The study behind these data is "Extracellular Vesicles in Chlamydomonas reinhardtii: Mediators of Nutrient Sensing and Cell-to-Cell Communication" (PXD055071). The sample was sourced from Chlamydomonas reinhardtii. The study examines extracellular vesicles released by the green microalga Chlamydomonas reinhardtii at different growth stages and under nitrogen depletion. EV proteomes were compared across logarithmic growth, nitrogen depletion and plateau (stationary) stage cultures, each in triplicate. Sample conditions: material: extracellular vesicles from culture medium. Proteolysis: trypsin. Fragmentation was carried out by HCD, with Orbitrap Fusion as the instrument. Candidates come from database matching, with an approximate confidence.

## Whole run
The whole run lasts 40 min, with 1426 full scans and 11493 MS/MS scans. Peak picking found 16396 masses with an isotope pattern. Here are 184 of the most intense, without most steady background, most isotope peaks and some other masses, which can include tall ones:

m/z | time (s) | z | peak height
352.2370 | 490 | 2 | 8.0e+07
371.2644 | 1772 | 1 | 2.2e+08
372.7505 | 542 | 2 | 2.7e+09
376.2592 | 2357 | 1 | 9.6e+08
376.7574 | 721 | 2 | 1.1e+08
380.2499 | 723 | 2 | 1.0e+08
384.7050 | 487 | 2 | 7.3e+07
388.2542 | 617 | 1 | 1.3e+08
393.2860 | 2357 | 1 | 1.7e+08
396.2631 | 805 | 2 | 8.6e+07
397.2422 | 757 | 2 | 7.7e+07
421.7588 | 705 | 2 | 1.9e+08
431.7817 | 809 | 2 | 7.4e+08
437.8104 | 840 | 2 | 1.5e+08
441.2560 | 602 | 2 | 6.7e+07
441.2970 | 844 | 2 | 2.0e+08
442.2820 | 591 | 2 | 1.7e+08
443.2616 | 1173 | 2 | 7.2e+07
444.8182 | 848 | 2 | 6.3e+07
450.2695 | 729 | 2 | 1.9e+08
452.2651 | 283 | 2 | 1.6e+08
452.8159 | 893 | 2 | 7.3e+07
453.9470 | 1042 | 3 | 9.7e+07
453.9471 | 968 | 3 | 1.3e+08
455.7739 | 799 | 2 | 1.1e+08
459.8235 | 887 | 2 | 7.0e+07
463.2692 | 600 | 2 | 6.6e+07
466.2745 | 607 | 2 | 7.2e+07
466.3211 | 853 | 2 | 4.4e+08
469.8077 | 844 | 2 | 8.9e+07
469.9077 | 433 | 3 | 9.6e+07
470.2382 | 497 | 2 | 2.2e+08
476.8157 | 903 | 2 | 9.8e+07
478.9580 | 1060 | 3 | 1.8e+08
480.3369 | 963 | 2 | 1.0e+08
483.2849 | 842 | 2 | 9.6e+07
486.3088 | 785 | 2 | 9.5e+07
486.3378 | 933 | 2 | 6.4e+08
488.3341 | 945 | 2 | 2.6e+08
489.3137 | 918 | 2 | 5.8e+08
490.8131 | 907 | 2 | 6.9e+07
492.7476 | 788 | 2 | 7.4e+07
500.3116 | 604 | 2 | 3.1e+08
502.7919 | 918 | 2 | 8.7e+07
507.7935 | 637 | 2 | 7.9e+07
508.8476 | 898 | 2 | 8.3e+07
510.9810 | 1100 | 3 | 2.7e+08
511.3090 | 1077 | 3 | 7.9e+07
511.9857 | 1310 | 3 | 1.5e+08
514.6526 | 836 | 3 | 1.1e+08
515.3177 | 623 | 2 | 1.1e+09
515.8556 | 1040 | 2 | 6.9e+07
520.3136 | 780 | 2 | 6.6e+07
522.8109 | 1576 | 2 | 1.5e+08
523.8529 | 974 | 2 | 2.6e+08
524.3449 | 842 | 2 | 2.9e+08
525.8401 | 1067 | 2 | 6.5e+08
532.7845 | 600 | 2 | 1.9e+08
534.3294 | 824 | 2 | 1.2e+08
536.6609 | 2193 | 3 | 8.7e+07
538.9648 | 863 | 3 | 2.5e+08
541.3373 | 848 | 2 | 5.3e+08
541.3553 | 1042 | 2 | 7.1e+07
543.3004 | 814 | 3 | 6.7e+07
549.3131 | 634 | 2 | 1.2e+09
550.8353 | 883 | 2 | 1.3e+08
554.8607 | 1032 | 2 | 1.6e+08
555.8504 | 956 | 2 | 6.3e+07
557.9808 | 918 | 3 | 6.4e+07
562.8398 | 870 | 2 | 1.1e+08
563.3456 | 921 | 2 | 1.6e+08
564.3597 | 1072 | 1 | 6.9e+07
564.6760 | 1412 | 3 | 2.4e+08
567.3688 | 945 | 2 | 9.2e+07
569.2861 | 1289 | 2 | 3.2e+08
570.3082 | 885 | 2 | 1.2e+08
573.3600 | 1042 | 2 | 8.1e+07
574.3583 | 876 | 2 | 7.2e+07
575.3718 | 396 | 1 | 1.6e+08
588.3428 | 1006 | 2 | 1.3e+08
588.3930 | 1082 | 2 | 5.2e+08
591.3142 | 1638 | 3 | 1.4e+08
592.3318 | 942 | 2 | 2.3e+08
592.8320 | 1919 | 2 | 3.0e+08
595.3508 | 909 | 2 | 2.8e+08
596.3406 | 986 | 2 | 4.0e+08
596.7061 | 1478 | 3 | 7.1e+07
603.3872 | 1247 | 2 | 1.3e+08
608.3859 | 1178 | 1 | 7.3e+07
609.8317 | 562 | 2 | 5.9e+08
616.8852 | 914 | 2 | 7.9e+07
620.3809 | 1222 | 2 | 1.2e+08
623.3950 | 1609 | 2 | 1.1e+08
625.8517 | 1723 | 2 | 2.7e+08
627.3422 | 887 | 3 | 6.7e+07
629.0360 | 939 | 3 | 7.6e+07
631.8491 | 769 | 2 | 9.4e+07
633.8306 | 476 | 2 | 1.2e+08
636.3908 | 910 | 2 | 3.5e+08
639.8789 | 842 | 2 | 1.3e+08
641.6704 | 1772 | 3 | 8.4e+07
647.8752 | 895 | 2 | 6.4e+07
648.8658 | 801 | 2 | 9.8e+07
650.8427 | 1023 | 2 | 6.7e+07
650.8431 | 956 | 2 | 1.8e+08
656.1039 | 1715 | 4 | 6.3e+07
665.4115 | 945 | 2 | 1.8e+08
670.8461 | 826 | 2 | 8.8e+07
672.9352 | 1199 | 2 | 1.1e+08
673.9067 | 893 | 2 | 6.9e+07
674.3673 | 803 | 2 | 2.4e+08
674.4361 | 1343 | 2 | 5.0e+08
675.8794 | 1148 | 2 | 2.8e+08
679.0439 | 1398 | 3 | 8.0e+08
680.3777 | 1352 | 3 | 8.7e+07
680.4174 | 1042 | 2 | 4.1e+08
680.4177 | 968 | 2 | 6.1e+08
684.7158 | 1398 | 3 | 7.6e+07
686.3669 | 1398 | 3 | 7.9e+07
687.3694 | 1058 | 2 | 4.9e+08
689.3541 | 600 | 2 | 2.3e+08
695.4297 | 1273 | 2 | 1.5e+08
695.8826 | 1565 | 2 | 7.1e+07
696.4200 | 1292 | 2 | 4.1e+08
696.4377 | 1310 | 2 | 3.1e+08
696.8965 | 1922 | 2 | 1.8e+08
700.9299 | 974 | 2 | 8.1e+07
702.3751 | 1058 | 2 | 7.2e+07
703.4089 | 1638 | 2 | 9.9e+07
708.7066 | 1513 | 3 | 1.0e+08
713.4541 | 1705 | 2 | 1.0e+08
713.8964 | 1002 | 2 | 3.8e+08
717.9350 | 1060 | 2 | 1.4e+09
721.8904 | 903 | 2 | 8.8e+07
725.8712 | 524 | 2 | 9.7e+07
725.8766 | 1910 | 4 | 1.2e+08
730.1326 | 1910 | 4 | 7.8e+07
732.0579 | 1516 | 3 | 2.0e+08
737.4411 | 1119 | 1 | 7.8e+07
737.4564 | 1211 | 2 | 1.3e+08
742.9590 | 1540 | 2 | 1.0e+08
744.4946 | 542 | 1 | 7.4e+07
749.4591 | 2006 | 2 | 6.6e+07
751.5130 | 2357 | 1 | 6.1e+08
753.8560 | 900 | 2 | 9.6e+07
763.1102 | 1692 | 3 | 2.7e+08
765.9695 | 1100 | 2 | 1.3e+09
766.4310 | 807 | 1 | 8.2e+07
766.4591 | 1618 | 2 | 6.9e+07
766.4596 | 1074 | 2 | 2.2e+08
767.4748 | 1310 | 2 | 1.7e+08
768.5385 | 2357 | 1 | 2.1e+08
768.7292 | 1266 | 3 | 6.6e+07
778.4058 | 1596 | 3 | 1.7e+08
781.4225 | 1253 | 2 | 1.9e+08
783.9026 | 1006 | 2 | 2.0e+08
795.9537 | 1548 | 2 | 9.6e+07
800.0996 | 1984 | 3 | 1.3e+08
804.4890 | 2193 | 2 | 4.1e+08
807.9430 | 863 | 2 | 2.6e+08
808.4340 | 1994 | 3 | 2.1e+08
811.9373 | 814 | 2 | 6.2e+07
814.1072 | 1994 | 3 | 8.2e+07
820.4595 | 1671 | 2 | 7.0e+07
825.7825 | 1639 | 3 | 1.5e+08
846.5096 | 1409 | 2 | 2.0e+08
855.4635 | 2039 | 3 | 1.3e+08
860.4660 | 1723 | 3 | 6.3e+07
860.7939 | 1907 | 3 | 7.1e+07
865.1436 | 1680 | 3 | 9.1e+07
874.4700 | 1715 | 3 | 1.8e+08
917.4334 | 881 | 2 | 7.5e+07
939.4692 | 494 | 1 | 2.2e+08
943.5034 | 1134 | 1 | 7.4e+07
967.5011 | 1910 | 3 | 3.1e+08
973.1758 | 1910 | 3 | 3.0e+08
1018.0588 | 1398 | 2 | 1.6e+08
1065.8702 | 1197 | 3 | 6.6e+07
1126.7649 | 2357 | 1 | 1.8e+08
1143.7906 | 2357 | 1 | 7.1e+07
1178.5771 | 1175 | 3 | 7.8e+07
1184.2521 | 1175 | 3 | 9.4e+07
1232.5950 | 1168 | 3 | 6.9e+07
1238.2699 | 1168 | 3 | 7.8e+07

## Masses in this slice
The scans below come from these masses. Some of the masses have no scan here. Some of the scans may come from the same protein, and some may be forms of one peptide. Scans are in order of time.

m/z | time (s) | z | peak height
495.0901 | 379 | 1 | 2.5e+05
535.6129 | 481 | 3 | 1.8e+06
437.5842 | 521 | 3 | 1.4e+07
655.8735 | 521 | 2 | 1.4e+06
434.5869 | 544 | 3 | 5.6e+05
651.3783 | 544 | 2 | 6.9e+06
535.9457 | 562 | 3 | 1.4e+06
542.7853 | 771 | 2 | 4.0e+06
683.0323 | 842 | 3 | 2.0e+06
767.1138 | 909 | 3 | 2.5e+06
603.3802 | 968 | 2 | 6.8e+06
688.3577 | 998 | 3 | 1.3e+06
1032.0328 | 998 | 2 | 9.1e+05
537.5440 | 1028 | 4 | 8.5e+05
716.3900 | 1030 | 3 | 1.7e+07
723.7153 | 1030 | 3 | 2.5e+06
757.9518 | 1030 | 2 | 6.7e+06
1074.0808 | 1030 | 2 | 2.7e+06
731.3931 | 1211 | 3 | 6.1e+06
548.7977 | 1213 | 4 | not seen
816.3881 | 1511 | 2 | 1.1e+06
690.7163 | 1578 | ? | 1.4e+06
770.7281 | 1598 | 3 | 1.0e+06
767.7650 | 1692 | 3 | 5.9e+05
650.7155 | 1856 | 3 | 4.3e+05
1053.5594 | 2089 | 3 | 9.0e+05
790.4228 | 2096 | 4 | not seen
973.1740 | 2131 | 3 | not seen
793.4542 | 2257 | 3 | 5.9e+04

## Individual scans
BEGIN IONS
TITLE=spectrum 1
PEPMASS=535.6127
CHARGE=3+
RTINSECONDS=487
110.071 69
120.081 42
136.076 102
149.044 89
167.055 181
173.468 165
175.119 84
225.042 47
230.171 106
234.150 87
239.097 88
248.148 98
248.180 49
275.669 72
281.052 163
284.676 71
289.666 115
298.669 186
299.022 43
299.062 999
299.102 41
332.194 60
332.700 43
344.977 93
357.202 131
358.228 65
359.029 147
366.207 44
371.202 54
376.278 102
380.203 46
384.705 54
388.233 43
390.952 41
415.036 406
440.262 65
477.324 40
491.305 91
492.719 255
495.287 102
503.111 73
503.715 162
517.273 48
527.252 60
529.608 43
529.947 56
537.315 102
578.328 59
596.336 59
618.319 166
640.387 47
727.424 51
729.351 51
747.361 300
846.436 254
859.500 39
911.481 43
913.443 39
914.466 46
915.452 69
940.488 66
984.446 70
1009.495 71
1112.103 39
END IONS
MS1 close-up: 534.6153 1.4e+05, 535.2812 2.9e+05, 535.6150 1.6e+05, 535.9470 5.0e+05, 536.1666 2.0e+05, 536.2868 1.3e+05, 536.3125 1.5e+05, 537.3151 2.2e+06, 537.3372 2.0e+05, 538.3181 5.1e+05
Assigned peaks: y_1 +R at 175.119, y_3 +NV at 388.233, y_4 +E at 517.273, y_5 +T at 618.319, y_6 +E at 747.361, y_7 +V at 846.436, y_8 +Y at 1009.495, b_1 +[TMT6plex]-Q at 358.228, b_2 +H at 495.287, b_2²⁺ at 248.148, b_3 +T at 596.336, b_3²⁺ at 298.669, b_4²⁺ +Y at 380.203, y_3-NH3 at 371.202, y_6-H2O at 729.351, b_3-H2O at 578.328, b_3-H2O²⁺ at 289.666, precursor-H2O³⁺ at 529.608, imm(H) at 110.071, imm(Y) at 136.076, whole tag at 230.171, precursor-H2O³⁺ isotope at 529.947
Proposed peptide: [TMT6plex]-QHTYVETENVR
Confidence: 0.99
Source protein: Coatomer subunit delta (CHLRE_02g089100v5, A8I901)

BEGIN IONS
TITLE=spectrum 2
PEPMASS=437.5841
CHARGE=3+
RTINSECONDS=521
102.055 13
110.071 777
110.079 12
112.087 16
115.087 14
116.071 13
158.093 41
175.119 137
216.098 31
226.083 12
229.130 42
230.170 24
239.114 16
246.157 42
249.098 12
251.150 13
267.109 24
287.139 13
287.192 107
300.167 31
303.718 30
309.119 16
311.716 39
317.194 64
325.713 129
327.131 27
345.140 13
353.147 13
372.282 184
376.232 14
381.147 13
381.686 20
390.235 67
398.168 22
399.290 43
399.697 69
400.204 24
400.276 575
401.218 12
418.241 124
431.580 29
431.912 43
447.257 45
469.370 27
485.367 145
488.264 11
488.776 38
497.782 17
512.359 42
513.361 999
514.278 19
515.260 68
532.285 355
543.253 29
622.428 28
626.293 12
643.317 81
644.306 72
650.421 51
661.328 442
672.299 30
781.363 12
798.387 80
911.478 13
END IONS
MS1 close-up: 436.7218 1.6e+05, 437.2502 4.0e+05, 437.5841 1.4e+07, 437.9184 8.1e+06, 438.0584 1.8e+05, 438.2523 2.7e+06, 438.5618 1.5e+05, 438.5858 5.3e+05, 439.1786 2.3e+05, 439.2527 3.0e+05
Assigned peaks: y_1 +R at 175.119, y_2 +A at 246.157, y_3 +A at 317.194, y_4 +T at 418.241, y_5 +N at 532.285, y_6 +E at 661.328, y_7 +H at 798.387, y_7²⁺ at 399.697, y_8 +L at 911.478, b_1 +[TMT6plex]-G at 287.192, b_2 +I at 400.276, b_3 +L at 513.361, b_4 +H at 650.421, b_4²⁺ at 325.713, b_5²⁺ +E at 390.235, b_6²⁺ +N at 447.257, b_7²⁺ +T at 497.782, y_1-NH3 at 158.093, y_2-NH3 at 229.130, y_3-NH3 at 300.167, y_4-NH3 at 401.218, y_5-H2O at 514.278, y_5-NH3 at 515.260, y_6-H2O at 643.317, y_6-NH3 at 644.306, y_7-NH3 at 781.363, b_7-H2O²⁺ at 488.776, a_2 at 372.282, a_3 at 485.367, a_4 at 622.428, precursor-H2O³⁺ at 431.580, precursor-NH3³⁺ at 431.912, int(NT) at 216.098, int(HE-CO) at 239.114, int(HE-H2O) at 249.098, int(LH) at 251.150, int(HE) at 267.109, int(ENT-H2O) at 327.131, int(ENT) at 345.140, imm(E) at 102.055, imm(H) at 110.071, imm(R-NH3) at 112.087, whole tag at 230.170
Proposed peptide: [TMT6plex]-GILHENTAAR
Confidence: 0.99
Source protein: Uncharacterized protein (CHLRE_12g494750v5, A8JDN4)

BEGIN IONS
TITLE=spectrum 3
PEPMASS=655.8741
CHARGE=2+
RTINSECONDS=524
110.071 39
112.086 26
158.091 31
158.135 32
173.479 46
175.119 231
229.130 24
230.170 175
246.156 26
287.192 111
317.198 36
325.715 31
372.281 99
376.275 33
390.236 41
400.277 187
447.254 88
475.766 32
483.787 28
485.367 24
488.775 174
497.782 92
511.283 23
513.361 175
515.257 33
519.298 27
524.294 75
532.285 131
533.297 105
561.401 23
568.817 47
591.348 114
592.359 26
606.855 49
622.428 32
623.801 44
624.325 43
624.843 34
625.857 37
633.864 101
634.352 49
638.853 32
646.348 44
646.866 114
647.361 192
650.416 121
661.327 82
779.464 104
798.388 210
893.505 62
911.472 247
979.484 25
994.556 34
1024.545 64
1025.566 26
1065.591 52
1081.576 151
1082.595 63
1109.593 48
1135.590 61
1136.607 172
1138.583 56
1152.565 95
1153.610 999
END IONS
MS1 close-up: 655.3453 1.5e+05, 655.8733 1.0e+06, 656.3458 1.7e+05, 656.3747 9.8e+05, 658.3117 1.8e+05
Same neutral mass as scan 2, at another charge and at about the same time. Shared peaks include that scan's b_7²⁺, y_1, y_2, y_3, y_5, y_6, y_7 and y_8.
Assigned peaks: y_1 +R at 175.119, y_2 +A at 246.156, y_3 +A at 317.198, y_5 +NT at 532.285, y_6 +E at 661.327, y_7 +H at 798.388, y_8 +L at 911.472, y_9 +I at 1024.545, b_1 +[TMT6plex]-G at 287.192, b_2 +I at 400.277, b_3 +L at 513.361, b_4 +H at 650.416, b_5 +E at 779.464, b_5²⁺ at 390.236, b_6 +N at 893.505, b_6²⁺ at 447.254, b_7 +T at 994.556, b_7²⁺ at 497.782, b_8 +A at 1065.591, b_8²⁺ at 533.297, b_9²⁺ +A at 568.817, y_1-NH3 at 158.091, y_2-NH3 at 229.130, y_5-NH3 at 515.257, b_7-H2O²⁺ at 488.775, b_8-H2O²⁺ at 524.294, a_2 at 372.281, a_3 at 485.367, a_4 at 622.428, precursor-H2O²⁺ at 646.866, precursor-NH3²⁺ at 647.361, imm(H) at 110.071, imm(R-NH3) at 112.086, whole tag at 230.170
Proposed peptide: [TMT6plex]-GILHENTAAR
Confidence: 0.99
Source protein: Uncharacterized protein (CHLRE_12g494750v5, A8JDN4)

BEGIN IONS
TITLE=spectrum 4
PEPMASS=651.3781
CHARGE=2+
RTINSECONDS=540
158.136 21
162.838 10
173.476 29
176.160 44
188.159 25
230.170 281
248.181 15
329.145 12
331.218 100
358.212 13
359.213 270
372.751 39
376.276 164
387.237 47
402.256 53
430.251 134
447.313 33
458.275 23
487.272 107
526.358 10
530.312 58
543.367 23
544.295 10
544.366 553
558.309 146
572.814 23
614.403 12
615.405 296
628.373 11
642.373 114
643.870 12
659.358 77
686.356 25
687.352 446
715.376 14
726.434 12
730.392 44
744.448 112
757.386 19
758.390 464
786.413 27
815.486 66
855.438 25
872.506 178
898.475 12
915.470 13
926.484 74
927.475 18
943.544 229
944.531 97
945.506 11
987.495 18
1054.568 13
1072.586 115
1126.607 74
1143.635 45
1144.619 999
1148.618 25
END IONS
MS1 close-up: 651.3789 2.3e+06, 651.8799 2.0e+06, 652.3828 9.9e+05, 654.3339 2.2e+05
Assigned peaks: y_1 +K[TMT6plex] at 376.276, y_2 +A at 447.313, y_3 +P at 544.366, y_4 +A at 615.405, y_5 +E at 744.448, y_6 +A at 815.486, y_7 +G at 872.506, y_8 +A at 943.544, b_1 +[TMT6plex]-E at 359.213, b_2 +A at 430.251, b_3 +G at 487.272, b_4 +A at 558.309, b_5 +E at 687.352, b_6 +A at 758.390, b_7 +P at 855.438, b_8 +A at 926.484, y_3-H2O at 526.358, y_5-H2O at 726.434, a_1 at 331.218, a_2 at 402.256, a_4 at 530.312, a_5 at 659.358, a_6 at 730.392, precursor-H2O²⁺ at 642.373, int(AGAE) at 329.145, whole tag at 230.170
Proposed peptide: [TMT6plex]-EAGAEAPAK[TMT6plex]
Confidence: 0.99
Source protein: Histone H2B.3 (P54346) (or a close relative)

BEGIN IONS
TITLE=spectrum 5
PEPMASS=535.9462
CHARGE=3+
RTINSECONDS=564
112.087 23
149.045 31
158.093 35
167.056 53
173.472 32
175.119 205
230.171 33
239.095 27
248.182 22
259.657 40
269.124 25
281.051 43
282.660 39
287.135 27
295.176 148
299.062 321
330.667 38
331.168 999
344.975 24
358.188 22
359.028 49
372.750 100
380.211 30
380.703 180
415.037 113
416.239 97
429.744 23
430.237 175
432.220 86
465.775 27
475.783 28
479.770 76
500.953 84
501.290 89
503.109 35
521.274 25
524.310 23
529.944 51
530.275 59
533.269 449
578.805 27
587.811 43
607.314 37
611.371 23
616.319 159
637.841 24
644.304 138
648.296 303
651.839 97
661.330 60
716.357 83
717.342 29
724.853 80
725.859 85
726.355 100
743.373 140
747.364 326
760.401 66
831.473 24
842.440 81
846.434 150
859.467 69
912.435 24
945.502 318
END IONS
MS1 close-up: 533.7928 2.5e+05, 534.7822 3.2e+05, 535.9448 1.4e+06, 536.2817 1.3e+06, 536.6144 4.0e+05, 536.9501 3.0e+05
Assigned peaks: y_1 +R at 175.119, y_4 +GAE at 432.220, y_5 +T at 533.269, y_6 +D at 648.296, y_7 +V at 747.364, y_8 +V at 846.434, y_9 +V at 945.502, b_3 +[TMT6plex]-RC[Carbamidomethyl]D at 661.330, b_3²⁺ at 331.168, b_4 +V at 760.401, b_4²⁺ at 380.703, b_5 +V at 859.467, b_5²⁺ at 430.237, b_6²⁺ +V at 479.770, b_8²⁺ +DT at 587.811, b_9²⁺ +G at 616.319, b_10²⁺ +A at 651.839, b_11²⁺ +E at 716.357, y_1-NH3 at 158.093, y_2-NH3 at 287.135, b_3-NH3 at 644.304, b_4-NH3 at 743.373, b_5-NH3 at 842.440, b_8-H2O²⁺ at 578.805, b_9-H2O²⁺ at 607.314, a_5 at 831.473, precursor-H2O³⁺ at 529.944, precursor-NH3³⁺ at 530.275, imm(R-NH3) at 112.087, whole tag at 230.171
Proposed peptide: [TMT6plex]-RC[Carbamidomethyl]DVVVDTGAER
Confidence: 0.99
Source protein: procollagen-proline 4-dioxygenase (CHLRE_10g443050v5, A0A2K3DAM4)

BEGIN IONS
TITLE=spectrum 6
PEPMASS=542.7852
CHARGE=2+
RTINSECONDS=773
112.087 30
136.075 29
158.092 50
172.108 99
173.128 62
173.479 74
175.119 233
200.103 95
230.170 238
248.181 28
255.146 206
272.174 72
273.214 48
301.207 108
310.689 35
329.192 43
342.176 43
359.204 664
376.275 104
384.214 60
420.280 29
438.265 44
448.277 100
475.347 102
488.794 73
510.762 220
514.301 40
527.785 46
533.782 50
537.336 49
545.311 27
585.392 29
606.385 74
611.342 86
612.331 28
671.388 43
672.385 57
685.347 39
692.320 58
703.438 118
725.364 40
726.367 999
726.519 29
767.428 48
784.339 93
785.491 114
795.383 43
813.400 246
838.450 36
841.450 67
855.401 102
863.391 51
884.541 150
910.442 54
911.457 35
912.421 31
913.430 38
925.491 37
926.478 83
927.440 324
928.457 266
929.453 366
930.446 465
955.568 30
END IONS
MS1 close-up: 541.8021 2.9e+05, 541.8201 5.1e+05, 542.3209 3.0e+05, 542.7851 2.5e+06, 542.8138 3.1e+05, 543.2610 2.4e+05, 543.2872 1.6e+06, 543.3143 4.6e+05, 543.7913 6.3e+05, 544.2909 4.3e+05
Assigned peaks: y_1 +R at 175.119, y_2 +P at 272.174, y_3 +S at 359.204, b_1 +[TMT6plex]-A at 301.207, b_2 +F at 448.277, b_3 +Y at 611.342, b_4 +D at 726.367, b_5 +S at 813.400, y_1-NH3 at 158.092, y_2-NH3 at 255.146, y_3-NH3 at 342.176, b_5-H2O at 795.383, a_1 at 273.214, a_2 at 420.280, precursor-H2O²⁺ at 533.782, imm(R-NH3) at 112.087, imm(Y) at 136.075, whole tag at 230.170
Proposed peptide: [TMT6plex]-AFYDSPR
Confidence: 0.90
Source protein: Ion transport domain-containing protein (CHLRE_09g390578v5, A0A2K3DE40)

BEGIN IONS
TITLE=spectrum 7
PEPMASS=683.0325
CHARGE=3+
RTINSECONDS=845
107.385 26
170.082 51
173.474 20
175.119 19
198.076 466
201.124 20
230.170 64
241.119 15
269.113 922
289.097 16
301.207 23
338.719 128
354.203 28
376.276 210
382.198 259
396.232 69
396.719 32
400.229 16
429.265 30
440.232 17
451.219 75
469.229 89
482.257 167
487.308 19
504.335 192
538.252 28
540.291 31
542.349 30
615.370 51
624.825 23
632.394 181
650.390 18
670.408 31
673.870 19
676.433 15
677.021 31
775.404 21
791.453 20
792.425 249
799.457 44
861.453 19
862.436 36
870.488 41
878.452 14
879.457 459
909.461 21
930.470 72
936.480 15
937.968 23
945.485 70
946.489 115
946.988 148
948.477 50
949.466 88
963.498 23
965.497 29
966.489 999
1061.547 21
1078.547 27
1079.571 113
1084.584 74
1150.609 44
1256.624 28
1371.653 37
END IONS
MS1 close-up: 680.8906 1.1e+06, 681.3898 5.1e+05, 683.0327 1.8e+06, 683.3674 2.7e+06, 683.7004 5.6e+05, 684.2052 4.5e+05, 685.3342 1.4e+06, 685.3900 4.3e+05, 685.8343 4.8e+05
Assigned peaks: y_1 +R at 175.119, y_4 +GSK[TMT6plex] at 676.433, y_4²⁺ at 338.719, y_5 +D at 791.453, y_5²⁺ at 396.232, y_7 +GD at 963.498, y_7²⁺ at 482.257, y_10²⁺ +AVD at 624.825, b_1 +[TMT6plex]-A at 301.207, b_2 +Q at 429.265, b_3 +L at 542.349, b_4 +Q at 670.408, b_5 +E at 799.457, b_6 +A at 870.488, b_8 +VD at 1084.584, b_10 +GD at 1256.624, b_11 +D at 1371.653, y_7-H2O at 945.485, y_7-NH3 at 946.489, precursor-H2O³⁺ at 677.021, whole tag at 230.170
Proposed peptide: [TMT6plex]-AQLQEAVDGDDGSK[TMT6plex]R
Confidence: 0.99
Source protein: Uncharacterized protein (CHLRE_12g534050v5, A0A2K3D506)

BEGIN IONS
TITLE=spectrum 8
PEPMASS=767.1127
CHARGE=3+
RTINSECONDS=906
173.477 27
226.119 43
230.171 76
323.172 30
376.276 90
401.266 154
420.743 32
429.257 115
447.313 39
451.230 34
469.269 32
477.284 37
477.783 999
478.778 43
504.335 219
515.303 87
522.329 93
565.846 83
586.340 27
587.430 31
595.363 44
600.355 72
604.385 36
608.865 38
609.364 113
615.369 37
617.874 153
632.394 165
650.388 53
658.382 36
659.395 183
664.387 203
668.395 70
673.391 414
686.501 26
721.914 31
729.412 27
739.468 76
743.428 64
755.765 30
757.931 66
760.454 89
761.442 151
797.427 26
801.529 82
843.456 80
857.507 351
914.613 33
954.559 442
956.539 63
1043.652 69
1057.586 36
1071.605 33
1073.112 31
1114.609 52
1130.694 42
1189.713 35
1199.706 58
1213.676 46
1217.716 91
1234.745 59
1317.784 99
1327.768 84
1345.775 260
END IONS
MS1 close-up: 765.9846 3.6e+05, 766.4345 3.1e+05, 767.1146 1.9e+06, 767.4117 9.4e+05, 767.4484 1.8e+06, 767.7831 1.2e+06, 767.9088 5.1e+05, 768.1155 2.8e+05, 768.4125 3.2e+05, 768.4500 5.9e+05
Assigned peaks: y_1 +K[TMT6plex] at 376.276, y_2 +A at 447.313, y_3 +G at 504.335, y_4 +Q at 632.394, y_5 +Q at 760.454, y_6 +P at 857.507, y_6²⁺ at 429.257, y_7 +P at 954.559, y_7²⁺ at 477.783, b_1 +[TMT6plex]-K[TMT6plex] at 587.430, b_2 +V at 686.501, b_3 +D at 801.529, b_3²⁺ at 401.266, b_4 +L at 914.613, b_5 +E at 1043.652, b_5²⁺ at 522.329, b_6 +S at 1130.694, b_6²⁺ at 565.846, b_7 +S at 1217.716, b_7²⁺ at 609.364, b_8 +Q at 1345.775, b_8²⁺ at 673.391, b_9²⁺ +P at 721.914, y_4-NH3 at 615.369, y_5-NH3 at 743.428, y_6-NH3²⁺ at 420.743, y_7-NH3²⁺ at 469.269, b_7-H2O at 1199.706, b_7-H2O²⁺ at 600.355, b_8-H2O at 1327.768, b_8-H2O²⁺ at 664.387, a_8 at 1317.784, precursor-NH3³⁺ at 761.442, int(QP) at 226.119, int(QPP) at 323.172, int(QPPQ) at 451.230, whole tag at 230.171
Proposed peptide: [TMT6plex]-K[TMT6plex]VDLESSQPPQQGAK[TMT6plex]
Confidence: 0.99
Source protein: Uncharacterized protein (CHLRE_10g428650v5, A0A2K3D9N8)

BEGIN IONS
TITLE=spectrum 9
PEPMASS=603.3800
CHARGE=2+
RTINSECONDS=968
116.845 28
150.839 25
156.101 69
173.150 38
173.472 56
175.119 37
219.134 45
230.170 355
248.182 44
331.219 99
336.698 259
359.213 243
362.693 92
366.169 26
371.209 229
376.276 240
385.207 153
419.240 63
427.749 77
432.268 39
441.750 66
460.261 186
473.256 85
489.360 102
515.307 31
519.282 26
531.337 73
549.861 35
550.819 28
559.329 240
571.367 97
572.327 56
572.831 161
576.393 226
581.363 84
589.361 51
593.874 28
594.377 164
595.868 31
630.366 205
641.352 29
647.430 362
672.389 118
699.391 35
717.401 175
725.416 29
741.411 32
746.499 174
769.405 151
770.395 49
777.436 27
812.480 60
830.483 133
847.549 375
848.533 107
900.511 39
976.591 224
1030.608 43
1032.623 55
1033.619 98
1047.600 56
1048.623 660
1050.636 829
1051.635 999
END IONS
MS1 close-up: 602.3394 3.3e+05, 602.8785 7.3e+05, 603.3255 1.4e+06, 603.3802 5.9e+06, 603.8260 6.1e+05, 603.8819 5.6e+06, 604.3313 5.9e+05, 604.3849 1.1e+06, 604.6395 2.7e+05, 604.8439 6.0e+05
Assigned peaks: y_1 +K[TMT6plex] at 376.276, y_2 +L at 489.360, y_3 +S at 576.393, y_4 +A at 647.430, y_5 +V at 746.499, y_6 +T at 847.549, b_1 +[TMT6plex]-E at 359.213, b_2 +T at 460.261, b_3 +V at 559.329, b_4 +A at 630.366, b_5 +S at 717.401, b_6 +L at 830.483, b_5-H2O at 699.391, b_6-H2O at 812.480, a_1 at 331.219, a_2 at 432.268, a_3 at 531.337, precursor-H2O²⁺ at 594.377, whole tag at 230.170
Proposed peptide: [TMT6plex]-ETVASLK[TMT6plex]
Confidence: 0.95
Source protein: Ion transport domain-containing protein (CHLRE_09g390578v5, A0A2K3DE40)

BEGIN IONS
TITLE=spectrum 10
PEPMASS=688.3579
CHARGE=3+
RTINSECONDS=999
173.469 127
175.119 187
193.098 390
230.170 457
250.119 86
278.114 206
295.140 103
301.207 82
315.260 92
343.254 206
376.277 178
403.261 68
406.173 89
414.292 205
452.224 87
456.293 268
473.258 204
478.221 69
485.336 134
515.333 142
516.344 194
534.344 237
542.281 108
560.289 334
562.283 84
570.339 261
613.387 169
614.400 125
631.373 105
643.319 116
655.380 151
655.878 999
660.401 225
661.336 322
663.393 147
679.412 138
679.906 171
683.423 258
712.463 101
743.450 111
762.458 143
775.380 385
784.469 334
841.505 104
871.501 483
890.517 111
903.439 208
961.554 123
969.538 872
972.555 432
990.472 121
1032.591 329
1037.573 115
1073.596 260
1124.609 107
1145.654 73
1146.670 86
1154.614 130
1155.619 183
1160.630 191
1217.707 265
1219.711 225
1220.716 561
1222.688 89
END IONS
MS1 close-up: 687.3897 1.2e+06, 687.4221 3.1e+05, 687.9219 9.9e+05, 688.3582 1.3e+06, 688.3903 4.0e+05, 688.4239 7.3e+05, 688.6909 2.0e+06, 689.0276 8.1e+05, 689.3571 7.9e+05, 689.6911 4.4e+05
Assigned peaks: y_1 +R at 175.119, y_4 +PLA at 456.293, y_5 +N at 570.339, y_6 +L at 683.423, y_7 +T at 784.469, y_8 +S at 871.501, y_9 +T at 972.555, y_10 +T at 1073.596, y_11 +S at 1160.630, b_3 +[TMT6plex]-DGA at 473.258, b_4 +S at 560.289, b_5 +T at 661.336, b_6 +N at 775.380, b_7 +Q at 903.439, b_8 +S at 990.472, b_4-H2O at 542.281, whole tag at 230.170
Proposed peptide: [TMT6plex]-DGASTNQSTTSTLNPLAR
Confidence: 0.99
Source protein: Ion transport domain-containing protein (CHLRE_09g390578v5, A0A2K3DE40)

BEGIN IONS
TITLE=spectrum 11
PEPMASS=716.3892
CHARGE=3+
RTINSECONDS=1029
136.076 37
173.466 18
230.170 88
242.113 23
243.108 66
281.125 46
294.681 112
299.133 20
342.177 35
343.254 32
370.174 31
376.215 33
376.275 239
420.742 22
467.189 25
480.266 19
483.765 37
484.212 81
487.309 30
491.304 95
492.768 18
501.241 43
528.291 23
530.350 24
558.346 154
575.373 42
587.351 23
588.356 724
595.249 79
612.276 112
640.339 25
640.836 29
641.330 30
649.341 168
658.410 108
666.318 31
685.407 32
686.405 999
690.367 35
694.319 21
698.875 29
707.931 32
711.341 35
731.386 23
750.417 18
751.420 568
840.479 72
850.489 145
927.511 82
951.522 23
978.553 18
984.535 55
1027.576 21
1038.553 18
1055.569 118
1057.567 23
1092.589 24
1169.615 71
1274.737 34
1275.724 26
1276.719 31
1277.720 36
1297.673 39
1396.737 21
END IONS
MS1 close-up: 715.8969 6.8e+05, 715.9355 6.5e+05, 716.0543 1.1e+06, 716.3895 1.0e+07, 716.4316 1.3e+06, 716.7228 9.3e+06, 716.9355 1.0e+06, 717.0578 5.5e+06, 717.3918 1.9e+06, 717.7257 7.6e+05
Assigned peaks: y_1 +K[TMT6plex] at 376.275, y_2 +D at 491.304, y_3 +P at 588.356, y_3²⁺ at 294.681, y_4 +Y at 751.420, y_4²⁺ at 376.215, y_5 +V at 850.489, y_6 +Q at 978.553, y_7 +N at 1092.589, y_12²⁺ at 731.386, b_1 +[TMT6plex]-I at 343.254, b_3 +SG at 487.309, b_4 +A at 558.346, b_5 +Q at 686.405, b_7 +PG at 840.479, b_8 +S at 927.511, b_9 +G at 984.535, b_10 +A at 1055.569, b_11 +N at 1169.615, b_12 +Q at 1297.673, b_13 +V at 1396.737, b_10-NH3 at 1038.553, a_4 at 530.350, a_5 at 658.410, a_10 at 1027.576, int(PGS) at 242.113, int(NQ) at 243.108, int(PGSG) at 299.133, int(NQV) at 342.177, int(QPGS) at 370.174, int(PGSGAN) at 484.212, imm(Y) at 136.076, whole tag at 230.170
Proposed peptide: [TMT6plex]-ISGAQPGSGANQVYPDK[TMT6plex]
Confidence: 0.99
Source protein: Uncharacterized protein (CHLRE_06g263200v5, A0A2K3DMU7)

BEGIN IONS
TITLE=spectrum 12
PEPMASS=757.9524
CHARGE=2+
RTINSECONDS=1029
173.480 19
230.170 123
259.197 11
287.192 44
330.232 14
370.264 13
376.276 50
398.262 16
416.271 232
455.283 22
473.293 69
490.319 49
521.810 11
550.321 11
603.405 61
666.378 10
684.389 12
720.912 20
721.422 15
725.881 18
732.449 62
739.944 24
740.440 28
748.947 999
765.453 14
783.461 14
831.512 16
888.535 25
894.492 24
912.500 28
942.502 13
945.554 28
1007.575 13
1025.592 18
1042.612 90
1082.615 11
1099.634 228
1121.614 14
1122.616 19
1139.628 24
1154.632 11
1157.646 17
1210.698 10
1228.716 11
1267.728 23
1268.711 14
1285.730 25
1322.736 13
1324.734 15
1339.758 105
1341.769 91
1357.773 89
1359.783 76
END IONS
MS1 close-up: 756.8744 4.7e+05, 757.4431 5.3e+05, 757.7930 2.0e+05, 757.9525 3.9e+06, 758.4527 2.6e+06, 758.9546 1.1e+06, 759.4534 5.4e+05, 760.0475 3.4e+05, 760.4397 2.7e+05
Assigned peaks: nothing assigned
Proposed peptide: no confident match

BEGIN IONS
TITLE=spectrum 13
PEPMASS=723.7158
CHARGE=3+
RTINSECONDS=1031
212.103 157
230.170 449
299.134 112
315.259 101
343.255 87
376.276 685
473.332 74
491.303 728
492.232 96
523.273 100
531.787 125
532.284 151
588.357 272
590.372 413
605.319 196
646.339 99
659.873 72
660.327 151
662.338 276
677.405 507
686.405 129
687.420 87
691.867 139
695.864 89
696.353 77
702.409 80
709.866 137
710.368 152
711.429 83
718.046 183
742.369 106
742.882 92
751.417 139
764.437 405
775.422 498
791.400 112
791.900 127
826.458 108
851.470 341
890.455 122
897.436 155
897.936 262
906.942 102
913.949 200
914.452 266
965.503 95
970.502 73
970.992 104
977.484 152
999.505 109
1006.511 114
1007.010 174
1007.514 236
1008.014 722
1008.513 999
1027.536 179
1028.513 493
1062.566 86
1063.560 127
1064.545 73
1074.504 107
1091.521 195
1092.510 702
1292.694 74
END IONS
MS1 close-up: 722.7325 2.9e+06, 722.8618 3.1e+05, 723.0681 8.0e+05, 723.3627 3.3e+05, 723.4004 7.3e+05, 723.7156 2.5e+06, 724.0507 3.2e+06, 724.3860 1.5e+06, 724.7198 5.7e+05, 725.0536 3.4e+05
Assigned peaks: nothing assigned
Proposed peptide: no confident match

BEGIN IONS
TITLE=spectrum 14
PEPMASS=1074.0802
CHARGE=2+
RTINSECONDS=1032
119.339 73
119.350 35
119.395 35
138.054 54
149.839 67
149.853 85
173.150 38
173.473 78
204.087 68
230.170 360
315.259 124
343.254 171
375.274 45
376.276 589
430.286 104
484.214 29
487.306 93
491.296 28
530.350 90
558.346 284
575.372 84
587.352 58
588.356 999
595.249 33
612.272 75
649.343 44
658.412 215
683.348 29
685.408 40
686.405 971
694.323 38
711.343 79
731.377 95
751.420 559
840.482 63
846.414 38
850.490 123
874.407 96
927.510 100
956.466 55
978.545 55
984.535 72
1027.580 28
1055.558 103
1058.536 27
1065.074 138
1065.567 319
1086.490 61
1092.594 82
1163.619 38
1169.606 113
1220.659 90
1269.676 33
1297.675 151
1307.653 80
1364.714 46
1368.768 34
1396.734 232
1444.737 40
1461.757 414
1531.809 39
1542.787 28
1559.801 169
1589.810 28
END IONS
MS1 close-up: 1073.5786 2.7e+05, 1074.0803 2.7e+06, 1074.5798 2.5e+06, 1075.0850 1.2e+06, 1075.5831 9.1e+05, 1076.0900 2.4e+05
Same neutral mass as scan 11, in a different charge state and at about the same time. The peaks in common include scan 11's y_1, y_2, y_3, y_4, y_5, y_6, y_7 and y_12²⁺.
Assigned peaks: y_1 +K[TMT6plex] at 376.276, y_2 +D at 491.296, y_3 +P at 588.356, y_4 +Y at 751.420, y_5 +V at 850.490, y_6 +Q at 978.545, y_7 +N at 1092.594, y_8 +A at 1163.619, y_9 +G at 1220.659, y_10 +S at 1307.653, y_11 +G at 1364.714, y_12 +P at 1461.757, y_12²⁺ at 731.377, y_13 +Q at 1589.810, b_1 +[TMT6plex]-I at 343.254, b_2 +S at 430.286, b_3 +G at 487.306, b_4 +A at 558.346, b_5 +Q at 686.405, b_7 +PG at 840.482, b_8 +S at 927.510, b_9 +G at 984.535, b_10 +A at 1055.558, b_11 +N at 1169.606, b_12 +Q at 1297.675, b_13 +V at 1396.734, b_14 +Y at 1559.801, y_12-NH3 at 1444.737, b_14-NH3 at 1542.787, a_1 at 315.259, a_4 at 530.350, a_5 at 658.412, a_10 at 1027.580, a_12 at 1269.676, a_14 at 1531.809, precursor-H2O²⁺ at 1065.074, precursor-NH3²⁺ at 1065.567, int(PGSGAN) at 484.214, whole tag at 230.170
Proposed peptide: [TMT6plex]-ISGAQPGSGANQVYPDK[TMT6plex]
Confidence: 0.99
Source protein: Uncharacterized protein (CHLRE_06g263200v5, A0A2K3DMU7)

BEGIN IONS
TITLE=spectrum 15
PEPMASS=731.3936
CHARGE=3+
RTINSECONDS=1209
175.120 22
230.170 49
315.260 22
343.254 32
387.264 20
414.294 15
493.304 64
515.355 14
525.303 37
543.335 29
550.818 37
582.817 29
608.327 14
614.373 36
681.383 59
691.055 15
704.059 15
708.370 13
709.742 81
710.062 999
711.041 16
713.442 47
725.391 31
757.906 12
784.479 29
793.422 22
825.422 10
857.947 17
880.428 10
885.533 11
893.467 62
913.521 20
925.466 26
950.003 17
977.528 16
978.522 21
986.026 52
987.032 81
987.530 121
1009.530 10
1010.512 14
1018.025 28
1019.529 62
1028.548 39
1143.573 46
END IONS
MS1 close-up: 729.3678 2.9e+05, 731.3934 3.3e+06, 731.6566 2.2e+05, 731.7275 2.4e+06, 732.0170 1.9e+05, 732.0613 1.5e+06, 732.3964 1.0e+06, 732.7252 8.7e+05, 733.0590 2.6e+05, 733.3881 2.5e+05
Assigned peaks: y_1 +R at 175.120, y_4²⁺ +QLK[TMT6plex] at 387.264, y_6²⁺ +M[Oxidation]E at 525.303, y_7²⁺ +D at 582.817, y_12²⁺ at 825.422, y_14²⁺ +AE at 925.466, b_1 +[TMT6plex]-I at 343.254, b_2 +A at 414.294, b_3 +E at 543.335, b_4 +A at 614.373, b_5 +V at 713.442, b_6 +A at 784.479, b_7 +E at 913.521, b_8 +D at 1028.548, b_9 +D at 1143.573, b_14²⁺ at 1009.530, y_2-NH3 at 515.355, y_5-NH3 at 885.533, y_6-CH4SO²⁺ at 493.304, y_7-CH4SO²⁺ at 550.818, y_12-CH4SO²⁺ at 793.422, y_14-CH4SO²⁺ at 893.467, a_1 at 315.260, precursor-CH4SO³⁺ at 710.062, precursor-H2O³⁺ at 725.391, whole tag at 230.170
Proposed peptide: [TMT6plex]-IAEAVAEDDM[Oxidation]EQLK[TMT6plex]R
Confidence: 0.99
Source protein: Ion transport domain-containing protein (CHLRE_09g390578v5, A0A2K3DE40)

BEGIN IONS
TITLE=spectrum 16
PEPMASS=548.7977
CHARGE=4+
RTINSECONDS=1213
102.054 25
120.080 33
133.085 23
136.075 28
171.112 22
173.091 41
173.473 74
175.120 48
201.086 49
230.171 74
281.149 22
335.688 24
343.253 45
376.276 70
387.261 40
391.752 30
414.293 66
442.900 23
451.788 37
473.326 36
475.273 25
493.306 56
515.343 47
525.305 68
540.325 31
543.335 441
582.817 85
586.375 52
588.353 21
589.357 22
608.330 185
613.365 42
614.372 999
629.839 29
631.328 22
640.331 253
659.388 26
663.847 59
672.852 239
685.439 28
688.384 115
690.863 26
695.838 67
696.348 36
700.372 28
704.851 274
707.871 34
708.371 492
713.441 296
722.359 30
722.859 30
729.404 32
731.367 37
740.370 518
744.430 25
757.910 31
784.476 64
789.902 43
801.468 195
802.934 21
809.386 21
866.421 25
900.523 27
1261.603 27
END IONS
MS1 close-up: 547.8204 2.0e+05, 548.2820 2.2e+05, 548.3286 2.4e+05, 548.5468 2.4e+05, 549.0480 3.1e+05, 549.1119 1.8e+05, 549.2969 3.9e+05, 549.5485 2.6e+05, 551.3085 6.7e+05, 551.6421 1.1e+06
The same neutral mass as scan 15, in a different charge state and at about the same time. Shared peaks include that scan's b_3, b_4, b_5, b_6, y_1, y_4²⁺, y_6²⁺ and y_7²⁺.
Assigned peaks: y_1 +R at 175.120, y_4²⁺ +QLK[TMT6plex] at 387.261, y_5²⁺ +E at 451.788, y_6²⁺ +M[Oxidation] at 525.305, y_7²⁺ +D at 582.817, y_8²⁺ +D at 640.331, y_9²⁺ +E at 704.851, y_10²⁺ +A at 740.370, y_11²⁺ +V at 789.902, b_1 +[TMT6plex]-I at 343.253, b_2 +A at 414.293, b_3 +E at 543.335, b_4 +A at 614.372, b_5 +V at 713.441, b_6 +A at 784.476, y_6-CH4SO²⁺ at 493.306, y_8-CH4SO²⁺ at 608.330, y_8-H2O²⁺ at 631.328, y_9-CH4SO²⁺ at 672.852, y_10-CH4SO²⁺ at 708.371, y_10-H2O²⁺ at 731.367, y_11-CH4SO²⁺ at 757.910, a_3 at 515.343, a_4 at 586.375, int(AV) at 171.112, int(AE-CO) at 173.091, int(AE) at 201.086, imm(E) at 102.054, whole tag at 230.171
Proposed peptide: [TMT6plex]-IAEAVAEDDM[Oxidation]EQLK[TMT6plex]R
Confidence: 0.99
Source protein: Ion transport domain-containing protein (CHLRE_09g390578v5, A0A2K3DE40)

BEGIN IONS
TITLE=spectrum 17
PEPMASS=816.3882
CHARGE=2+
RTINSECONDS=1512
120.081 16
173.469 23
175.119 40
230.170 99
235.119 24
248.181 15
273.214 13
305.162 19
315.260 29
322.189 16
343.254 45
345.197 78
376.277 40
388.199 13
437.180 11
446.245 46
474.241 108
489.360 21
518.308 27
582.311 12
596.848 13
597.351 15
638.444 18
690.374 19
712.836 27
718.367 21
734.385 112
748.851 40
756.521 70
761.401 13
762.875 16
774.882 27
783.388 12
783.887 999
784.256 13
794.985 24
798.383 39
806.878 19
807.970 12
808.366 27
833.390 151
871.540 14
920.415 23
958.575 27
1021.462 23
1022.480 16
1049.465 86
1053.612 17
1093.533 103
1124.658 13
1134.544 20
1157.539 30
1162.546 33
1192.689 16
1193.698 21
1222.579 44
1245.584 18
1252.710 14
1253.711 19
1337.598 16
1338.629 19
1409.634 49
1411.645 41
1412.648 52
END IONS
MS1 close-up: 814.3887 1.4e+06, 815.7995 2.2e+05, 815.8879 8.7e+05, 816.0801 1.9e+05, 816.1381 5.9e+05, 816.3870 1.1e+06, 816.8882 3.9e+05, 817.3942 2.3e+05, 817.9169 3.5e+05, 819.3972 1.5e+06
Assigned peaks: y_1 +R at 175.119, y_2 +F at 322.189, y_4 +LM[Oxidation] at 582.311, y_6 +SE at 798.383, y_9 +PFD at 1157.539, b_1 +[TMT6plex]-D at 345.197, b_2 +E at 474.241, b_4 +PF at 718.367, b_5 +D at 833.390, b_6 +S at 920.415, b_7 +E at 1049.465, b_8 +L at 1162.546, y_2-NH3 at 305.162, y_4-CH4SO at 518.308, y_6-CH4SO at 734.385, y_9-CH4SO at 1093.533, y_10-CH4SO at 1222.579, b_9-CH4SO at 1245.584, a_2 at 446.245, precursor-CH4SO²⁺ at 783.887, precursor-H2O²⁺ at 806.878, imm(F) at 120.081, whole tag at 230.170
Proposed peptide: [TMT6plex]-DEPFDSELM[Oxidation]FR isolated at M+1
Confidence: 0.99
Source protein: Calpain catalytic domain-containing protein (CHLRE_02g112300v5, A0A2K3E334)

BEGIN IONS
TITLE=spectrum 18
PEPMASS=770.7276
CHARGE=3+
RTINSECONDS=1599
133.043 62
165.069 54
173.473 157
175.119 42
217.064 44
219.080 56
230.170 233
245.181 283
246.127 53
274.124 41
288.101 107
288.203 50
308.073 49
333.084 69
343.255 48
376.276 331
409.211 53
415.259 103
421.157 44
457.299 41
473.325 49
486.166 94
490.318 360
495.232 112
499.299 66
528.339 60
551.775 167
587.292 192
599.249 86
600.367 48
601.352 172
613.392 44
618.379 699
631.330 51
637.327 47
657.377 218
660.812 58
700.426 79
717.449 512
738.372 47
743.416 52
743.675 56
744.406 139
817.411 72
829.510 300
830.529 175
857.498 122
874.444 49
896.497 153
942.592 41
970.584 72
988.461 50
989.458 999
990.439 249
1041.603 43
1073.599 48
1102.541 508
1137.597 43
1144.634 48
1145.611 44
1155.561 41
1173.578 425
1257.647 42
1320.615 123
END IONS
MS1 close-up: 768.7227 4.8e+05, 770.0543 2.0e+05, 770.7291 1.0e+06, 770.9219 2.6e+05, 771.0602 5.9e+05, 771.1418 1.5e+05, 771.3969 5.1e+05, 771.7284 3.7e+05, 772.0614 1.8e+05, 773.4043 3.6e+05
Assigned peaks: y_1 +K[TMT6plex] at 376.276, y_2 +N at 490.318, y_3 +Q at 618.379, y_4 +V at 717.449, y_5 +L at 830.529, y_7 +M[Oxidation]C[Carbamidomethyl] at 1137.597, b_1 +[TMT6plex]-I at 343.255, b_2 +N at 457.299, b_3 +A at 528.339, b_4 +E at 657.377, b_5 +C[Carbamidomethyl] at 817.411, b_7 +GD at 989.458, b_8 +I at 1102.541, b_9 +A at 1173.578, b_10 +M[Oxidation] at 1320.615, y_3-H2O at 600.367, y_3-NH3 at 601.352, y_4-NH3 at 700.426, y_7-CH4SO at 1073.599, y_8-CH4SO at 1144.634, b_9-H2O at 1155.561, int(AM[Oxidation]) at 219.080, int(C[Carbamidomethyl]L-CO) at 246.127, int(C[Carbamidomethyl]L) at 274.124, int(M[Oxidation]C[Carbamidomethyl]) at 308.073, int(M[Oxidation]C[Carbamidomethyl]L) at 421.157, imm(C(cam)) at 133.043, whole tag at 230.170
Proposed peptide: [TMT6plex]-INAEC[Carbamidomethyl]GDIAM[Oxidation]C[Carbamidomethyl]LVQNK[TMT6plex]
Confidence: 0.99
Source protein: Uncharacterized protein (CHLRE_06g262850v5, A8HX77)

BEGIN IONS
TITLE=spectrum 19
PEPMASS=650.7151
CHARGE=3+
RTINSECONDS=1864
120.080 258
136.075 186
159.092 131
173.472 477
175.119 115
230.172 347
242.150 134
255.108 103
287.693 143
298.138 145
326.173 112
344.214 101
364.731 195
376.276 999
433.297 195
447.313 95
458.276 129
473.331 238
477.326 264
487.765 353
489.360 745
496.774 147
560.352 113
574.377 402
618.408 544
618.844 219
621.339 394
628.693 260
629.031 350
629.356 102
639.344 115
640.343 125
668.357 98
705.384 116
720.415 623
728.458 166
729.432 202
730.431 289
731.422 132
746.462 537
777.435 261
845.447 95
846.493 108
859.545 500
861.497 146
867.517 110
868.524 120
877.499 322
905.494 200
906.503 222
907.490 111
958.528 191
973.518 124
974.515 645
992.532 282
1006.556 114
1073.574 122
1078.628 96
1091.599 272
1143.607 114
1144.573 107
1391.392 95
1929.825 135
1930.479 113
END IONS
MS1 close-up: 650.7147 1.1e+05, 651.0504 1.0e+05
Assigned peaks: y_1 +K[TMT6plex] at 376.276, y_2 +L at 489.360, y_3 +E at 618.408, y_4 +Q at 746.462, y_5 +I at 859.545, b_2 +[TMT6plex]-EV at 458.276, b_3 +Y at 621.339, b_4 +V at 720.415, b_5 +G at 777.435, b_6 +Q at 905.494, b_7 +S at 992.532, b_8 +V at 1091.599, y_4-H2O at 728.458, y_4-NH3 at 729.432, y_4-H2O²⁺ at 364.731, b_7-H2O at 974.515, b_8-H2O at 1073.574, a_6 at 877.499, int(IQ) at 242.150, imm(Y) at 136.075, whole tag at 230.172, b_6 isotope at 906.503
Proposed peptide: [TMT6plex]-EVYVGQSVIQELK[TMT6plex]
Confidence: 0.99
Source protein: Uncharacterized protein (CHLRE_09g392692v5, A8J073)

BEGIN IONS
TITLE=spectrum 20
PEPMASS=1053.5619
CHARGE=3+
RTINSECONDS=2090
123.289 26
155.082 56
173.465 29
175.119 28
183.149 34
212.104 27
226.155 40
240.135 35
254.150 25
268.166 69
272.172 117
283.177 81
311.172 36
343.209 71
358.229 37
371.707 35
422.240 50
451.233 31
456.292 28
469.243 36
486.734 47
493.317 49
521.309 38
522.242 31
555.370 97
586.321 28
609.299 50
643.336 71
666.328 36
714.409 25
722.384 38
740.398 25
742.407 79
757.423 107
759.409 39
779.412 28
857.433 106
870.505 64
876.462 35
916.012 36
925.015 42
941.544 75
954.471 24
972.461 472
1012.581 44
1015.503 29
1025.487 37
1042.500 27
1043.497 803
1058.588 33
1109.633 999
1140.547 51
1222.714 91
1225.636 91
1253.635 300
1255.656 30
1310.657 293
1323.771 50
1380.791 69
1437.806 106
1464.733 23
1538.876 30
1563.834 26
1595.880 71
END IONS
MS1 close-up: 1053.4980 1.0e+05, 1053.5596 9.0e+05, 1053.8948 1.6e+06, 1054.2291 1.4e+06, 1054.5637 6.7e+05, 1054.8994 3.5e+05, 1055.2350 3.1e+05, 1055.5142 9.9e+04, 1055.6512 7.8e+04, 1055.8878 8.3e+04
Assigned peaks: y_1 +R at 175.119, y_2 +P at 272.172, y_3 +A at 343.209, y_4 +L at 456.292, y_7 +SDV at 757.423, y_8 +I at 870.505, y_9 +A at 941.544, y_10 +A at 1012.581, y_11 +P at 1109.633, y_12 +I at 1222.714, y_13 +T at 1323.771, y_14 +G at 1380.791, y_15 +G at 1437.806, y_17 +GT at 1595.880, y_20²⁺ +PGV at 925.015, y_23²⁺ +PLG at 1058.588, b_1 +[TMT6plex]-Q at 358.229, b_5 at 586.321, b_6 +G at 643.336, b_7 +V at 742.407, b_8 +D at 857.433, b_9 +D at 972.461, b_10 +A at 1043.497, b_11 +P at 1140.547, b_12 +L at 1253.635, b_13 +G at 1310.657, b_15 +PG at 1464.733, y_7-NH3 at 740.398, y_20-H2O²⁺ at 916.012, b_10-H2O at 1025.487, a_7 at 714.409, a_10 at 1015.503, a_12 at 1225.636, int(GP) at 155.082, int(GPG) at 212.104, int(PAA) at 240.135, int(PGV) at 254.150, int(PLG) at 268.166, int(GPGV) at 311.172, int(PLGPG) at 422.240, int(PGVGTG) at 469.243, int(PLGPGV) at 521.309
Proposed peptide: [TMT6plex]-QGGGGGVDDAPLGPGVGTGGTIPAAISDVLAPR
Confidence: 0.99
Source protein: Ion transport domain-containing protein (CHLRE_09g390578v5, A0A2K3DE40)

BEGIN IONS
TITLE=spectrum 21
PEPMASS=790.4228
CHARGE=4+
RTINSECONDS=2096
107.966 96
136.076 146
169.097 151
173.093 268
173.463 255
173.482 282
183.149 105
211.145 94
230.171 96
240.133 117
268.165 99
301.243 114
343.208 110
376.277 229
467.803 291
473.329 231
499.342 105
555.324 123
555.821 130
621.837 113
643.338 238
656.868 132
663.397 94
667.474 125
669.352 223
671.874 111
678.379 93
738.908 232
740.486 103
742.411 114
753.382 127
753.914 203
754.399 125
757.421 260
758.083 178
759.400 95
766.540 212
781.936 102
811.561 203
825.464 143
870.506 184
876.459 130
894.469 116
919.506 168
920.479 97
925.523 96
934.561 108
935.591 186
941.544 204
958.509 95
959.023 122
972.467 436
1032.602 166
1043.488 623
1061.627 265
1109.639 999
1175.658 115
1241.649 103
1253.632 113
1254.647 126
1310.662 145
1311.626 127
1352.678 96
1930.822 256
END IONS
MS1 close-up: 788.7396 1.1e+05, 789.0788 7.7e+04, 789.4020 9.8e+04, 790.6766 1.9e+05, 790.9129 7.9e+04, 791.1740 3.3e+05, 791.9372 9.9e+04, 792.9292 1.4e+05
Same neutral mass as scan 20, at another charge and at about the same time. The peaks in common include scan 20's b_10, b_12, b_13, y_3, y_7, y_8, y_9 and y_11.
Assigned peaks: y_3 +APR at 343.208, y_7 at 757.421, y_8 +I at 870.506, y_9 +A at 941.544, y_11 +PA at 1109.639, y_11²⁺ at 555.324, b_6 at 643.338, b_7 +V at 742.411, b_9 +DD at 972.467, b_10 +A at 1043.488, b_12 +PL at 1253.632, b_13 +G at 1310.662, int(PAA) at 240.133, int(PLG) at 268.165, whole tag at 230.171, y_11²⁺ isotope at 555.821
Proposed peptide: [TMT6plex]-QGGGGGVDDAPLGPGVGTGGTIPAAISDVLAPR
Confidence: 0.90
Source protein: Ion transport domain-containing protein (CHLRE_09g390578v5, A0A2K3DE40)

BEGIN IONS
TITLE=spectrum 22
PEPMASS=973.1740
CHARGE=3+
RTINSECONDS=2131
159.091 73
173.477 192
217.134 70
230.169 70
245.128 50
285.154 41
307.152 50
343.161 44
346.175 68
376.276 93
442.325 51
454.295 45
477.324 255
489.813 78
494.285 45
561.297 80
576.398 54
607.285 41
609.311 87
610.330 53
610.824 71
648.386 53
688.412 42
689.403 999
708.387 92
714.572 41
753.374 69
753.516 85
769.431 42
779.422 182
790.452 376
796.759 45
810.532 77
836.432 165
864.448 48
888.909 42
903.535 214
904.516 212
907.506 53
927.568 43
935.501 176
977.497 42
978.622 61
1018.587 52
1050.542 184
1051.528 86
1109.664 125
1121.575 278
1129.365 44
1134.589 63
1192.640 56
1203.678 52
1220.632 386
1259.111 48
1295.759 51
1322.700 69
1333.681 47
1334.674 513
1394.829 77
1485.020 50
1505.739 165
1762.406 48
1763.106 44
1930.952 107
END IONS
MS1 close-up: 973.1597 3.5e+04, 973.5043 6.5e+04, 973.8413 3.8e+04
Assigned peaks: y_1 +K[TMT6plex] at 376.276, y_3 +TV at 576.398, y_6 +PC[Carbamidomethyl]A at 904.516, y_11 at 1505.739, y_11²⁺ at 753.374, b_2 +[TMT6plex]-VI at 442.325, b_5 +PTI at 753.516, b_6 +G at 810.532, b_8 +PA at 978.622, b_9 +M at 1109.664, imm(W) at 159.091
Proposed peptide: [TMT6plex]-VIPTIGPAMW[Oxidation]VPTC[Carbamidomethyl]ENPC[Carbamidomethyl]ATVK[TMT6plex] isolated at M+2
Confidence: 0.65
Lower-ranked matches: anything else, probability 0.35
Source protein: Uncharacterized protein (CHLRE_16g668700v5, A0A2K3CUE0), if the peptide is right

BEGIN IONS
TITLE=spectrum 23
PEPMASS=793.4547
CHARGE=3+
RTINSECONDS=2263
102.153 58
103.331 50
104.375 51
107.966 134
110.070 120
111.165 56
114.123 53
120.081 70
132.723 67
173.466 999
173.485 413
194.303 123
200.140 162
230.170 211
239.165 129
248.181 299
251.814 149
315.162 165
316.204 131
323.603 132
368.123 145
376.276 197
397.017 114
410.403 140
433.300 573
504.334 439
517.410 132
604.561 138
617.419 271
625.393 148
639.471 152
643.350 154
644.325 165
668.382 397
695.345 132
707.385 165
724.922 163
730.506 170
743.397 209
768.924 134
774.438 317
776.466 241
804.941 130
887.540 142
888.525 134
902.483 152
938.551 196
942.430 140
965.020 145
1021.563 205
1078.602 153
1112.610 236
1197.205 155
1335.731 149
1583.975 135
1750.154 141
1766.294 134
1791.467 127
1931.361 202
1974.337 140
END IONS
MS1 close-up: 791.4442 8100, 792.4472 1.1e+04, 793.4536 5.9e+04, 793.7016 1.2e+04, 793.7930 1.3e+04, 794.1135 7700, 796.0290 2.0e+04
Assigned peaks: nothing assigned
Proposed peptide: unidentified

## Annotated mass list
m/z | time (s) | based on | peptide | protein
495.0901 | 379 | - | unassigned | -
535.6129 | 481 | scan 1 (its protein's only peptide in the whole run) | [TMT6plex]-QHTYVETENVR | Coatomer subunit delta (A8I901) (rests on one peptide)
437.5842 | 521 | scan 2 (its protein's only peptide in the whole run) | [TMT6plex]-GILHENTAAR | Uncharacterized protein (A8JDN4) (rests on one peptide)
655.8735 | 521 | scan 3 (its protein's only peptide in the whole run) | [TMT6plex]-GILHENTAAR | Uncharacterized protein (A8JDN4) (rests on one peptide)
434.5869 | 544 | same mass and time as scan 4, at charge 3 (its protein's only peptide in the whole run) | [TMT6plex]-EAGAEAPAK[TMT6plex] | Histone H2B.3 (P54346) (or a close relative) (rests on one peptide)
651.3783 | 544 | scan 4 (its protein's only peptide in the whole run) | [TMT6plex]-EAGAEAPAK[TMT6plex] | Histone H2B.3 (P54346) (or a close relative) (rests on one peptide)
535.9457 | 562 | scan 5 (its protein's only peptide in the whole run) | [TMT6plex]-RC[Carbamidomethyl]DVVVDTGAER | procollagen-proline 4-dioxygenase (A0A2K3DAM4) (rests on one peptide)
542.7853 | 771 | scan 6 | [TMT6plex]-AFYDSPR | Ion transport domain-containing protein (A0A2K3DE40)
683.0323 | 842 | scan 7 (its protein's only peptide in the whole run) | [TMT6plex]-AQLQEAVDGDDGSK[TMT6plex]R | Uncharacterized protein (A0A2K3D506) (rests on one peptide)
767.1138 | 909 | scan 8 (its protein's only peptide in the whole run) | [TMT6plex]-K[TMT6plex]VDLESSQPPQQGAK[TMT6plex] | Uncharacterized protein (A0A2K3D9N8) (rests on one peptide)
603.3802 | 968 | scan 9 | [TMT6plex]-ETVASLK[TMT6plex] | Ion transport domain-containing protein (A0A2K3DE40)
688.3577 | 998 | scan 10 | [TMT6plex]-DGASTNQSTTSTLNPLAR | Ion transport domain-containing protein (A0A2K3DE40)
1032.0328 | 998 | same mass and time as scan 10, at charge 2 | [TMT6plex]-DGASTNQSTTSTLNPLAR | Ion transport domain-containing protein (A0A2K3DE40)
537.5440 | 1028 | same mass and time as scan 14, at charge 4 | [TMT6plex]-ISGAQPGSGANQVYPDK[TMT6plex] | Uncharacterized protein (A0A2K3DMU7)
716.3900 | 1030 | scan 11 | [TMT6plex]-ISGAQPGSGANQVYPDK[TMT6plex] | Uncharacterized protein (A0A2K3DMU7)
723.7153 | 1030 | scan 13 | unassigned | -
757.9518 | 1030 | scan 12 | unassigned | -
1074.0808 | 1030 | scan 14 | [TMT6plex]-ISGAQPGSGANQVYPDK[TMT6plex] | Uncharacterized protein (A0A2K3DMU7)
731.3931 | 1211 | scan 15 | [TMT6plex]-IAEAVAEDDM[Oxidation]EQLK[TMT6plex]R | Ion transport domain-containing protein (A0A2K3DE40)
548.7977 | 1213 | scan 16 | [TMT6plex]-IAEAVAEDDM[Oxidation]EQLK[TMT6plex]R | Ion transport domain-containing protein (A0A2K3DE40)
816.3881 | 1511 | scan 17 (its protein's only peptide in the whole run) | [TMT6plex]-DEPFDSELM[Oxidation]FR isolated at M+1 | Calpain catalytic domain-containing protein (A0A2K3E334) (rests on one peptide)
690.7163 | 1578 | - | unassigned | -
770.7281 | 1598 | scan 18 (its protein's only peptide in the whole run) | [TMT6plex]-INAEC[Carbamidomethyl]GDIAM[Oxidation]C[Carbamidomethyl]LVQNK[TMT6plex] | Uncharacterized protein (A8HX77) (rests on one peptide)
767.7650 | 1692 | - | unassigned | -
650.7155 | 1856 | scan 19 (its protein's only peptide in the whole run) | [TMT6plex]-EVYVGQSVIQELK[TMT6plex] | Uncharacterized protein (A8J073) (rests on one peptide)
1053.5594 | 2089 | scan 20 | [TMT6plex]-QGGGGGVDDAPLGPGVGTGGTIPAAISDVLAPR | Ion transport domain-containing protein (A0A2K3DE40)
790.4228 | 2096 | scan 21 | [TMT6plex]-QGGGGGVDDAPLGPGVGTGGTIPAAISDVLAPR | Ion transport domain-containing protein (A0A2K3DE40)
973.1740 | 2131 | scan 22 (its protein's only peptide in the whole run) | [TMT6plex]-VIPTIGPAMW[Oxidation]VPTC[Carbamidomethyl]ENPC[Carbamidomethyl]ATVK[TMT6plex] isolated at M+2 (uncertain) | Uncharacterized protein (A0A2K3CUE0), if the peptide is right (rests on one peptide)
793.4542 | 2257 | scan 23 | unassigned | -

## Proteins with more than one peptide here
- Scans 6, 9, 10, 15, 16, 20 and 21: 5 peptides of Ion transport domain-containing protein (CHLRE_09g390578v5, A0A2K3DE40). These scans cover residues 261-275, 444-476, 572-578, 1100-1117 and 1316-1322 of its 1404 residues.